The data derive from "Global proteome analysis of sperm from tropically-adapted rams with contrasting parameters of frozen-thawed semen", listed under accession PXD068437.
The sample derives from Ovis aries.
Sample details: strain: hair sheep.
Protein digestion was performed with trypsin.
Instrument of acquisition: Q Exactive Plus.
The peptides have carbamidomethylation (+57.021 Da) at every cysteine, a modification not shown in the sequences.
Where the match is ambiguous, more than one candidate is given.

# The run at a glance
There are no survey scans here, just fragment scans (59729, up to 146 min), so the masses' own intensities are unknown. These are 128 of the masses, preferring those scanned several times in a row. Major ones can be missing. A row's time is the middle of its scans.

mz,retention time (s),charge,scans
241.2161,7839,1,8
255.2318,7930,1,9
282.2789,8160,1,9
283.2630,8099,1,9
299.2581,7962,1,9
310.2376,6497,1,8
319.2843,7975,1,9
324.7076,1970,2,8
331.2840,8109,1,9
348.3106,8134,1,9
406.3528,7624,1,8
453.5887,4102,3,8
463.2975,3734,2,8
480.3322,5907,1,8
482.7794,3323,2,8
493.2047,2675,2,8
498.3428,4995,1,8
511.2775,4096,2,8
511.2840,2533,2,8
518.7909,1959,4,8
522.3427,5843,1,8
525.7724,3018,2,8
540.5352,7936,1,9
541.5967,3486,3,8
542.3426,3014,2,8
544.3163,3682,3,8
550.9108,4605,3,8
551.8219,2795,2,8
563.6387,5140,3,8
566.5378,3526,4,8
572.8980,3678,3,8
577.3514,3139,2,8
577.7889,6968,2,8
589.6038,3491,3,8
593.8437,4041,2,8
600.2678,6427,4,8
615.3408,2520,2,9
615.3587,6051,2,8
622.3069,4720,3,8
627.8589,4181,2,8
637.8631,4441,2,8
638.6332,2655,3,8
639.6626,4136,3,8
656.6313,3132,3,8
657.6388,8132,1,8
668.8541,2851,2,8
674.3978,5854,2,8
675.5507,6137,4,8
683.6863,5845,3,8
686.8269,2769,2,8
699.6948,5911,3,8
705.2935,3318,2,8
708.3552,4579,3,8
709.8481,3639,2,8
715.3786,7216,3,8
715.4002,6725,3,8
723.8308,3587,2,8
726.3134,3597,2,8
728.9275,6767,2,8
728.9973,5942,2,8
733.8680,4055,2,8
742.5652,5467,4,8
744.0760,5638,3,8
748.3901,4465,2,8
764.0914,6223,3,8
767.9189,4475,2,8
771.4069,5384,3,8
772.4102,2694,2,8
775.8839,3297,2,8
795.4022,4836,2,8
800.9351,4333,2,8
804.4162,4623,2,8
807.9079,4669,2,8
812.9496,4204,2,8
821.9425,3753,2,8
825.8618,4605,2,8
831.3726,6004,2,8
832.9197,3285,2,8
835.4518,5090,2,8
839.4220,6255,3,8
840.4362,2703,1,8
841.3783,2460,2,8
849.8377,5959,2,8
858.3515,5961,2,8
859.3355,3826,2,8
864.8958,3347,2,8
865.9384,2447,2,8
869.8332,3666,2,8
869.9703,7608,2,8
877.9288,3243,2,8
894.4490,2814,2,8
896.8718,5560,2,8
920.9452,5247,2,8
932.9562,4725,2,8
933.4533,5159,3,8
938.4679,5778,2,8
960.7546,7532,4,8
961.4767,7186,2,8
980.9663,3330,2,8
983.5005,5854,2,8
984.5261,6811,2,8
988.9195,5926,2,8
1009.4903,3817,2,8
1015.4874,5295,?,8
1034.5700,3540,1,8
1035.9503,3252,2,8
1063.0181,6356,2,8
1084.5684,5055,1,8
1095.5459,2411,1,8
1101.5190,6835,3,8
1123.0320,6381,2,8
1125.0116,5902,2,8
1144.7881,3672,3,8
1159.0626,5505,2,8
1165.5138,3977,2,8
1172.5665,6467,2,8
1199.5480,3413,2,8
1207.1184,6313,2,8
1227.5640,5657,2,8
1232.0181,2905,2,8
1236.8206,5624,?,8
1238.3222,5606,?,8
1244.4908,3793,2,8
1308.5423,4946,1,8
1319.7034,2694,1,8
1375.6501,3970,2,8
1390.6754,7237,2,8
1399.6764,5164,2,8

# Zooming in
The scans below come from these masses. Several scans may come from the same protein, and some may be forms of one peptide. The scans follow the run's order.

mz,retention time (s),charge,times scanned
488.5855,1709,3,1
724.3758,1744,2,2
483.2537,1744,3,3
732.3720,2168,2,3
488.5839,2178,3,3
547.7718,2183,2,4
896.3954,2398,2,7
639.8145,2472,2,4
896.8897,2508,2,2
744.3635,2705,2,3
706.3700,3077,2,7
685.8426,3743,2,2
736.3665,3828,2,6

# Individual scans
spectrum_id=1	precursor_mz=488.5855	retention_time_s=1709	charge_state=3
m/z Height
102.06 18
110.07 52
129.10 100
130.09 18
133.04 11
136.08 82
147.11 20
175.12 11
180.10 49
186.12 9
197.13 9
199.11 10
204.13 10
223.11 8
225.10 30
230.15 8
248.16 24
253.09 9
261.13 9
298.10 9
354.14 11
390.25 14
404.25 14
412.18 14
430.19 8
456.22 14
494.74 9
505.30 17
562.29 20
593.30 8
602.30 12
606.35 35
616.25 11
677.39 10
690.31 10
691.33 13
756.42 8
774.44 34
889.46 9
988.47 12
Explained peaks: 102.06: imm E; 129.10: y1-H2O; 130.09: y1-NH3; 147.11: y1; 197.13: b2-CH4SO; 230.15: y2-H2O; 248.16: y2; 261.13: b2; 404.25: y4; 430.19: int. EGKD; 505.30: y5; 593.30: y12-H2O(2+); 606.35: y6; 690.31: b6; 756.42: y8-H2O; 774.44: y8; 889.46: y9
Best candidate: LM[Oxidation]EGKDPATTGVTK (high, 99%)
Source protein: Tubulin polymerization promoting protein family member 2 (TPPP2, A0AC11EGC5)

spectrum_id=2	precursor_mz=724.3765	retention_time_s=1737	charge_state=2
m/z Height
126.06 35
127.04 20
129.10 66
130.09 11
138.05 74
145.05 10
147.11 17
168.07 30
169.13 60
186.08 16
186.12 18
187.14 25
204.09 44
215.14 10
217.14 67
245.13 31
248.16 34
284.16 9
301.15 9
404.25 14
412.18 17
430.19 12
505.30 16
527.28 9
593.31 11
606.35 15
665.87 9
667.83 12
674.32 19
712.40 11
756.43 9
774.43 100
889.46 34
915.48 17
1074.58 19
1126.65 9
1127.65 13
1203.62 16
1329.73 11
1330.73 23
Relative to scan 1, this peptide measures about 16.00 Da lighter. Recurring here: that scan's y1, y2, y4, y5, y6, y8 and y9. Moved by the same mass: scan 1's b2 to 245.13, b6 to 674.32.
Explained peaks: 129.10: y1-H2O; 130.09: y1-NH3; 147.11: y1; 186.12: int. GK; 217.14: a2; 245.13: b2; 248.16: y2; 301.15: int. GKD; 404.25: y4; 430.19: int. EGKD; 505.30: y5; 527.28: int. PATTGV; 593.31: y12-H2O(2+); 606.35: y6; 667.83: y13(2+); 674.32: b6; 756.43: y8-H2O; 774.43: y8; 889.46: y9; 1074.58: y11; 1203.62: y12
Best candidate: LMEGKDPATTGVTK (high, 99%)
Source protein: Tubulin polymerization promoting protein family member 2 (TPPP2, A0AC11EGC5)

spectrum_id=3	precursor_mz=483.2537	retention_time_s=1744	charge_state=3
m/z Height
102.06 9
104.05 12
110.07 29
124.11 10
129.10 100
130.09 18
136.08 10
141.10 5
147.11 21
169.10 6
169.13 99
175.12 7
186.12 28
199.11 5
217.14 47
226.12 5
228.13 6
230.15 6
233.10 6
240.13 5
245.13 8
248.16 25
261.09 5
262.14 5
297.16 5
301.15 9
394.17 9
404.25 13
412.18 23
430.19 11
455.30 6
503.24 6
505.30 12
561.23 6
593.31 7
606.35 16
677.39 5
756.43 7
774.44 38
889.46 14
Same neutral mass as scan 2, in a different charge state and at about the same time. Shared peaks include that scan's b2, y1, y2, y4, y5, y6, y8 and y9.
Explained peaks: 102.06: imm E; 104.05: imm M; 129.10: y1-H2O; 130.09: y1-NH3; 147.11: y1; 217.14: a2; 230.15: y2-H2O; 245.13: b2; 248.16: y2; 301.15: int. GKD; 404.25: y4; 430.19: int. EGKD; 505.30: y5; 593.31: y12-H2O(2+); 606.35: y6; 677.39: y7; 756.43: y8-H2O; 774.44: y8; 889.46: y9
Best candidate: LMEGKDPATTGVTK (high, 99%)
Source protein: Tubulin polymerization promoting protein family member 2 (TPPP2, A0AC11EGC5)

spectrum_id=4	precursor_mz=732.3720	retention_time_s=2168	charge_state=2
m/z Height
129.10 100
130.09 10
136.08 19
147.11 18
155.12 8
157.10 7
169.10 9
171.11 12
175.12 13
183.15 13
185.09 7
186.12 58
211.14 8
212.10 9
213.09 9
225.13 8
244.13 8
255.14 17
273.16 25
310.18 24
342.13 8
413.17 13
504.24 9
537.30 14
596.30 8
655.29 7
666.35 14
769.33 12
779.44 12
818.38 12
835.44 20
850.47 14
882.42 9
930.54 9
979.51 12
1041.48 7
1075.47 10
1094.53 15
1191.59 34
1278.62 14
Explained peaks: 129.10: y1-H2O; 130.09: y1-NH3; 136.08: imm Y; 147.11: y1; 157.10: int. SP-CO; 169.10: b2-NH3; 185.09: int. SP; 186.12: b2; 213.09: int. PD; 255.14: b3-H2O; 273.16: b3; 310.18: y2; 342.13: int. PDE; 413.17: int. PDEA; 537.30: y4; 596.30: y10(2+); 655.29: int. PDEALE; 666.35: y5; 850.47: y7; 979.51: y8; 1041.48: b10; 1094.53: y9; 1191.59: y10; 1278.62: y11
Best candidate: GKSPDEALENIYK (high, 99%)
Source protein: Tubulin polymerization promoting protein family member 2 (TPPP2, A0AC11EGC5)

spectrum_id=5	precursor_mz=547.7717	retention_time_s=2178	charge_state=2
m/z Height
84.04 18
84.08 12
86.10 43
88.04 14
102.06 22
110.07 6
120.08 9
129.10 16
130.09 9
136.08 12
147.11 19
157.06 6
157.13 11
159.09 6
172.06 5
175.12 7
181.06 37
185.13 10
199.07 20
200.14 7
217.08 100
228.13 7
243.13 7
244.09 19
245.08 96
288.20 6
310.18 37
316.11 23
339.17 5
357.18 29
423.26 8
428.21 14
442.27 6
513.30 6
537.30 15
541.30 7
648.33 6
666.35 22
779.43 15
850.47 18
Compared with scan 4, the neutral mass is about 369.20 Da lighter. Recurring here: scan 4's y1, y2, y4, y5 and y7.
Explained peaks: 84.04: imm E-H2O; 84.08: imm K-NH3; 86.10: imm L/I; 88.04: a1; 102.06: imm E; 129.10: y1-H2O; 130.09: y1-NH3; 136.08: imm Y; 147.11: y1; 157.13: int. AL-CO; 185.13: int. AL; 200.14: int. NI-CO; 217.08: a2; 228.13: int. NI; 243.13: int. LE; 244.09: int. EN; 245.08: b2; 310.18: y2; 316.11: b3; 339.17: int. LEN-H2O; 357.18: int. LEN; 423.26: y3; 428.21: int. ALEN; 537.30: y4; 648.33: y5-H2O; 666.35: y5; 779.43: y6; 850.47: y7
Best candidate: DEALENIYK (high, 99%)
Source protein: Tubulin polymerization promoting protein family member 2 (TPPP2, A0AC11EGC5)

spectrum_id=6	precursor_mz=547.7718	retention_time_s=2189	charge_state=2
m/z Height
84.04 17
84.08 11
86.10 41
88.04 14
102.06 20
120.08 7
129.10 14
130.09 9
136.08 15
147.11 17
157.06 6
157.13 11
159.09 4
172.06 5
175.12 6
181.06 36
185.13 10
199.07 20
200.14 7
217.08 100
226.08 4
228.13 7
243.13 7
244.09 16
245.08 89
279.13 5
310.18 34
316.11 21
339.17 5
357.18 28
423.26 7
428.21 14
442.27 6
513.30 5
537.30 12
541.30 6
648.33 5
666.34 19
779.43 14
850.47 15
The same precursor as scan 5 and at about the same time. Shared peaks include that scan's b3, y1, y2, y3, y4, y5, y6 and y7.
Explained peaks: 84.04: imm E-H2O; 84.08: imm K-NH3; 86.10: imm L/I; 88.04: a1; 102.06: imm E; 129.10: y1-H2O; 130.09: y1-NH3; 136.08: imm Y; 147.11: y1; 157.13: int. AL-CO; 185.13: int. AL; 200.14: int. NI-CO; 217.08: a2; 226.08: int. EN-H2O; 228.13: int. NI; 243.13: int. LE; 244.09: int. EN; 245.08: b2; 310.18: y2; 316.11: b3; 339.17: int. LEN-H2O; 357.18: int. LEN; 423.26: y3; 428.21: int. ALEN; 537.30: y4; 648.33: y5-H2O; 666.34: y5; 779.43: y6; 850.47: y7
Best candidate: DEALENIYK (high, 99%)
Source protein: Tubulin polymerization promoting protein family member 2 (TPPP2, A0AC11EGC5)

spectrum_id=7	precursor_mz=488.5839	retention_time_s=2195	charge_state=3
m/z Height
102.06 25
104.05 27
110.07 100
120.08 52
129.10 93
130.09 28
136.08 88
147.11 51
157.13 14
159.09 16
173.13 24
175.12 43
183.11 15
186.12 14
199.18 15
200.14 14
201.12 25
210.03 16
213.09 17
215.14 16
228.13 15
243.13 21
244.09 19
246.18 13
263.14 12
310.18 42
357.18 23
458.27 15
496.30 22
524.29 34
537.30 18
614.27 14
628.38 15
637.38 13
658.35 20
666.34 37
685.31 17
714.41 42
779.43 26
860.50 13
The same neutral mass as scan 4, in a different charge state and at about the same time. The peaks in common include scan 4's b2, y1, y2, y4 and y5.
Explained peaks: 102.06: imm E; 129.10: y1-H2O; 130.09: y1-NH3; 136.08: imm Y; 147.11: y1; 186.12: b2; 310.18: y2; 357.18: int. LEN; 537.30: y4; 614.27: b6; 666.34: y5; 685.31: b7; 779.43: y6
Best candidate: GKSPDEALENIYK (high, 99%)
Source protein: Tubulin polymerization promoting protein family member 2 (TPPP2, A0AC11EGC5)

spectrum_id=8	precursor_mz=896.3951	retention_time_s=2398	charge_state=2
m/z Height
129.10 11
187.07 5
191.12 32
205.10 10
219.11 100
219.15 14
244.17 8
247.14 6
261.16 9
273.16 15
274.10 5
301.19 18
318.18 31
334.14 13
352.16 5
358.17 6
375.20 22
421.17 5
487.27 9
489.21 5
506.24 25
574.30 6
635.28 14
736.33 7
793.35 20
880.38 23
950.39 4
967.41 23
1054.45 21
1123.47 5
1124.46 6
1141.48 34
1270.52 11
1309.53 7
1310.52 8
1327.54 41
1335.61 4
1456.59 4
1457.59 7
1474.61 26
Explained peaks: 129.10: y1-H2O; 187.07: int. GE; 191.12: a2; 205.10: int. FG; 219.11: b2; 247.14: int. VF; 261.16: y2; 274.10: int. GES; 318.18: b3; 334.14: int. FGE; 358.17: y3-NH3; 375.20: y3; 421.17: int. FGES; 489.21: y4-NH3; 506.24: y4; 635.28: y5; 736.33: y6; 793.35: y7; 880.38: y8; 950.39: y9-NH3; 967.41: y9; 1054.45: y10; 1123.47: y11-H2O; 1124.46: y11-NH3; 1141.48: y11; 1270.52: y12; 1309.53: y13-H2O; 1310.52: y13-NH3; 1327.54: y13; 1456.59: y14-H2O; 1457.59: y14-NH3; 1474.61: y14
Best candidate: FAVFGESSSSGTEMNNK (high, 99%)
Source protein: Tubulin polymerization promoting protein family member 2 (TPPP2, A0AC11EGC5)

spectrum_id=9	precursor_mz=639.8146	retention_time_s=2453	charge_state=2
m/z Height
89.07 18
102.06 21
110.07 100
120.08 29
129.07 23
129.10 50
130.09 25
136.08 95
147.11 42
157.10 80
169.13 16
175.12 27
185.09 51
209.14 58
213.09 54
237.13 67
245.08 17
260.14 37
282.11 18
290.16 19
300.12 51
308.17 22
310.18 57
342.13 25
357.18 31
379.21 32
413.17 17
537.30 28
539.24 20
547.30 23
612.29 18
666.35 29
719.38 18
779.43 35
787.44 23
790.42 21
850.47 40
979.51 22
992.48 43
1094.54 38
Against scan 6, this peptide measures about 184.09 Da heavier. Recurring here: that scan's y1, y2, y4, y5, y6 and y7.
Explained peaks: 102.06: imm E; 129.10: y1-H2O; 130.09: y1-NH3; 136.08: imm Y; 147.11: y1; 157.10: a2; 185.09: b2; 213.09: int. PD; 245.08: int. DE; 282.11: b3-H2O; 300.12: b3; 310.18: y2; 342.13: int. PDE; 357.18: int. LEN; 413.17: int. PDEA; 537.30: y4; 666.35: y5; 779.43: y6; 850.47: y7; 979.51: y8; 1094.54: y9
Best candidate: SPDEALENIYK (high, 99%)
Source protein: Tubulin polymerization promoting protein family member 2 (TPPP2, A0AC11EGC5)

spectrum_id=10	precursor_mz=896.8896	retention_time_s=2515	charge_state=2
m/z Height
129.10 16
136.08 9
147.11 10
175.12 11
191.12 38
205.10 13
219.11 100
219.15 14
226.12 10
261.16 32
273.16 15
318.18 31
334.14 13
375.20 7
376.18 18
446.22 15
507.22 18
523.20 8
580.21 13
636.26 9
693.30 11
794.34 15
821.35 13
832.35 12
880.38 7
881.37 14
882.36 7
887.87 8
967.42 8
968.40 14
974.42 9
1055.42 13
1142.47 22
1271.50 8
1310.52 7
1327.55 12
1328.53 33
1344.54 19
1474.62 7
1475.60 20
Relative to scan 8, this peptide measures about 0.99 Da heavier. Shared peaks include scan 8's b2, b3 and y2. Shifted by that mass: that scan's y3 to 376.18, y4 to 507.22, y5 to 636.26, y7 to 794.34, y8 to 881.37.
Explained peaks: 129.10: y1-H2O; 147.11: y1; 191.12: a2; 205.10: int. FG; 219.11: b2; 261.16: y2; 318.18: b3; 334.14: int. FGE; 376.18: y3; 507.22: y4; 636.26: y5; 794.34: y7; 881.37: y8; 887.87: parent-H2O(2+); 968.40: y9; 1055.42: y10; 1142.47: y11; 1271.50: y12; 1310.52: y13-H2O; 1328.53: y13; 1475.60: y14
Best candidate: FAVFGESSSSGTEMN[Deamidated]NK (fairly high, 95%)
Source protein: Tubulin polymerization promoting protein family member 2 (TPPP2, A0AC11EGC5)

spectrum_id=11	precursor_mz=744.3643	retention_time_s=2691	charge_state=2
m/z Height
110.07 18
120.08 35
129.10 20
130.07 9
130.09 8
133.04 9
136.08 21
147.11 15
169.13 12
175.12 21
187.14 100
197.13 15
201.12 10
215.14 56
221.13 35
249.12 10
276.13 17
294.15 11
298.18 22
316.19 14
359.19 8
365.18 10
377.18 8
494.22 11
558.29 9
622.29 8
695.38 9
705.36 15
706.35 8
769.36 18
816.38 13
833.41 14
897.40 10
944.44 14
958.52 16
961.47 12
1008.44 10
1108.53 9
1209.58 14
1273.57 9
Explained peaks: 120.08: imm F; 129.10: y1-H2O; 130.09: y1-NH3; 147.11: y1; 187.14: a2; 197.13: b2-H2O; 215.14: b2; 221.13: int. TF-CO; 249.12: int. TF; 276.13: y2-H2O; 294.15: y2; 298.18: b3-H2O; 316.19: b3; 365.18: y3; 377.18: int. TFQ; 494.22: y4; 558.29: y5-CH4SO; 622.29: y5; 705.36: y6-CH4SO; 769.36: y6; 833.41: y7-CH4SO; 897.40: y7; 961.47: y8-CH4SO; 1008.44: y8-NH3; 1209.58: y10-CH4SO; 1273.57: y10
Best candidate: TITFQQFQEAM[Oxidation]K (high, 99%)
Source protein: Tubulin polymerization promoting protein family member 2 (TPPP2, A0AC11EGC5)

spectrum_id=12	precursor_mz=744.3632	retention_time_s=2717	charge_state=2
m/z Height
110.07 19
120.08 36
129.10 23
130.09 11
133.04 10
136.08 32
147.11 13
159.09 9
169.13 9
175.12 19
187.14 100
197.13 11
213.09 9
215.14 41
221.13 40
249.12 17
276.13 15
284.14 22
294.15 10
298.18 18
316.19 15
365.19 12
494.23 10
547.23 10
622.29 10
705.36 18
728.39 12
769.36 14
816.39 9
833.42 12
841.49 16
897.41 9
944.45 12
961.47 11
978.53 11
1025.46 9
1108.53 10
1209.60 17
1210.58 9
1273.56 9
The same precursor as scan 11 and at about the same time. Shared peaks include that scan's y1, y2, y3, y4, y5, y6, y7 and y10.
Explained peaks: 120.08: imm F; 129.10: y1-H2O; 130.09: y1-NH3; 147.11: y1; 187.14: a2; 197.13: b2-H2O; 215.14: b2; 221.13: int. TF-CO; 249.12: int. TF; 276.13: y2-H2O; 294.15: y2; 298.18: b3-H2O; 316.19: b3; 365.19: y3; 494.23: y4; 622.29: y5; 705.36: y6-CH4SO; 769.36: y6; 833.42: y7-CH4SO; 897.41: y7; 961.47: y8-CH4SO; 1025.46: y8; 1273.56: y10
Best candidate: TITFQQFQEAM[Oxidation]K (high, 99%)
Source protein: Tubulin polymerization promoting protein family member 2 (TPPP2, A0AC11EGC5)

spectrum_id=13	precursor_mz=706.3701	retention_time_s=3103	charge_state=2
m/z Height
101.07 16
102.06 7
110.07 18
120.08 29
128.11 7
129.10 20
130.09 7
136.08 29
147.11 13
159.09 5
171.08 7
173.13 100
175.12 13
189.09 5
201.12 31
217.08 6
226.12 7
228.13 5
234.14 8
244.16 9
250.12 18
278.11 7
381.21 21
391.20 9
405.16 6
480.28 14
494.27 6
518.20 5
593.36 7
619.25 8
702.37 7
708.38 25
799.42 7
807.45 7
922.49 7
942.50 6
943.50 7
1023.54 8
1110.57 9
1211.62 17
Explained peaks: 120.08: imm F; 129.10: y1-H2O; 130.09: y1-NH3; 147.11: y1; 171.08: int. TS-H2O; 173.13: a2; 189.09: int. TS; 201.12: b2; 217.08: int. TD; 234.14: y2; 381.21: y3; 405.16: int. TSTD; 480.28: y4; 593.36: y5; 708.38: y6; 807.45: y7; 922.49: y8; 1023.54: y9; 1110.57: y10; 1211.62: y11
Best candidate: TVTSTDVDIVFSK (high, 99%)
Source protein: Tubulin polymerization promoting protein family member 2 (TPPP2, A0AC11EGC5)

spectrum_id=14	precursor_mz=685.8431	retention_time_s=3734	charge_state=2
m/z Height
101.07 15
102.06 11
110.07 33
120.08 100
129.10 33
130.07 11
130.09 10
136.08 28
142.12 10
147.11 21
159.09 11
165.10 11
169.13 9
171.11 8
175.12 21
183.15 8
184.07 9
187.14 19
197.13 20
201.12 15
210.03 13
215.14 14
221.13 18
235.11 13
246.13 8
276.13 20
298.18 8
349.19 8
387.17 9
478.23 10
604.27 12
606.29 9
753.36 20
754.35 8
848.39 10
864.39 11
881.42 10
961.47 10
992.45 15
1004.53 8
Explained peaks: 101.07: imm Q; 102.06: imm E; 120.08: imm F; 129.10: y1-H2O; 130.09: y1-NH3; 147.11: y1; 187.14: a2; 197.13: b2-H2O; 215.14: b2; 276.13: int. FQ; 349.19: y3; 478.23: y4; 606.29: y5; 753.36: y6; 864.39: y7-NH3; 881.42: y7; 992.45: y8-NH3
Best candidate: ITFQQFQEAMK (high, 99%)
Source protein: Tubulin polymerization promoting protein family member 2 (TPPP2, A0AC11EGC5)

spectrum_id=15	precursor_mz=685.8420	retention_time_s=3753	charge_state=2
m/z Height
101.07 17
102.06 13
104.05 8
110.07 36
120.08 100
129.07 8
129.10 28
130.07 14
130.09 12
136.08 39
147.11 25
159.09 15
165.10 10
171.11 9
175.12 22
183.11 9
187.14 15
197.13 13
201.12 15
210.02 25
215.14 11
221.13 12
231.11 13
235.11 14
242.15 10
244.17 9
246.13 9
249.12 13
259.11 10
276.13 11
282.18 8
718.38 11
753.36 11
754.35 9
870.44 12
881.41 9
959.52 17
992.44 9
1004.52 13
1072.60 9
The same precursor as scan 14 and at about the same time. The peaks in common include scan 14's b2, y1, y6 and y7.
Explained peaks: 101.07: imm Q; 102.06: imm E; 104.05: imm M; 120.08: imm F; 129.10: y1-H2O; 130.09: y1-NH3; 147.11: y1; 187.14: a2; 197.13: b2-H2O; 215.14: b2; 753.36: y6; 881.41: y7; 992.44: y8-NH3
Best candidate: ITFQQFQEAMK (fairly high, 85%)
Source protein: Tubulin polymerization promoting protein family member 2 (TPPP2, A0AC11EGC5)

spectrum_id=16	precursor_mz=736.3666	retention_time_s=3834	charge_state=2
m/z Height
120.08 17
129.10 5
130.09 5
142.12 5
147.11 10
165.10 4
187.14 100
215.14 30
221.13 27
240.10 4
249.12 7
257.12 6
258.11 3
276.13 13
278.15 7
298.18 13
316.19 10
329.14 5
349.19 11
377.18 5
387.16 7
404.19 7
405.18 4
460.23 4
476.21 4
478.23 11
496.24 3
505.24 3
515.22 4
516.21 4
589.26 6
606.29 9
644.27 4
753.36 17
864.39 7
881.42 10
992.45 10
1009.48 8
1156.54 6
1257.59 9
Compared with scan 12, this peptide measures about 15.99 Da lighter. Recurring here: that scan's b2, b3 and y1. Shifted by that mass: that scan's y2 to 278.15, y3 to 349.19, y4 to 478.23, y5 to 606.29, y6 to 753.36.
Explained peaks: 120.08: imm F; 129.10: y1-H2O; 130.09: y1-NH3; 147.11: y1; 187.14: a2; 215.14: b2; 221.13: int. TF-CO; 249.12: int. TF; 257.12: int. QQ; 276.13: int. FQ; 278.15: y2; 298.18: b3-H2O; 316.19: b3; 329.14: int. QEA; 349.19: y3; 377.18: y6(2+); 387.16: int. FQE-H2O; 404.19: int. FQQ; 405.18: int. FQE; 476.21: int. FQEA; 478.23: y4; 496.24: y8-H2O(2+); 505.24: y8(2+); 589.26: y5-NH3; 606.29: y5; 753.36: y6; 864.39: y7-NH3; 881.42: y7; 992.45: y8-NH3; 1009.48: y8; 1156.54: y9; 1257.59: y10
Best candidate: TITFQQFQEAMK (high, 99%)
Source protein: Tubulin polymerization promoting protein family member 2 (TPPP2, A0AC11EGC5)

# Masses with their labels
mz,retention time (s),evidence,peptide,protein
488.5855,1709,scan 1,LM[Oxidation]EGKDPATTGVTK,TPPP2
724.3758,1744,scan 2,LMEGKDPATTGVTK,TPPP2
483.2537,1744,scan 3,LMEGKDPATTGVTK,TPPP2
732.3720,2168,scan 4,GKSPDEALENIYK,TPPP2
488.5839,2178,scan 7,GKSPDEALENIYK,TPPP2
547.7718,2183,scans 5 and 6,DEALENIYK,TPPP2
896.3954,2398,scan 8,FAVFGESSSSGTEMNNK,TPPP2
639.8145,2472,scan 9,SPDEALENIYK,TPPP2
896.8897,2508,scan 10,FAVFGESSSSGTEMN[Deamidated]NK,TPPP2
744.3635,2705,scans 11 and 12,TITFQQFQEAM[Oxidation]K,TPPP2
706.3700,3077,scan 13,TVTSTDVDIVFSK,TPPP2
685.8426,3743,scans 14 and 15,ITFQQFQEAMK,TPPP2
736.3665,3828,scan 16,TITFQQFQEAMK,TPPP2

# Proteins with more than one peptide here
- Scans 1, 2, 3, 4, 5, 6, 7, 8, 9, 10, 11, 12, 13, 14, 15 and 16: 8 peptides of Tubulin polymerization promoting protein family member 2 (TPPP2, A0AC11EGC5). These scans cover residues 78-94, 110-122, 130-141 and 150-176 of its 237 residues.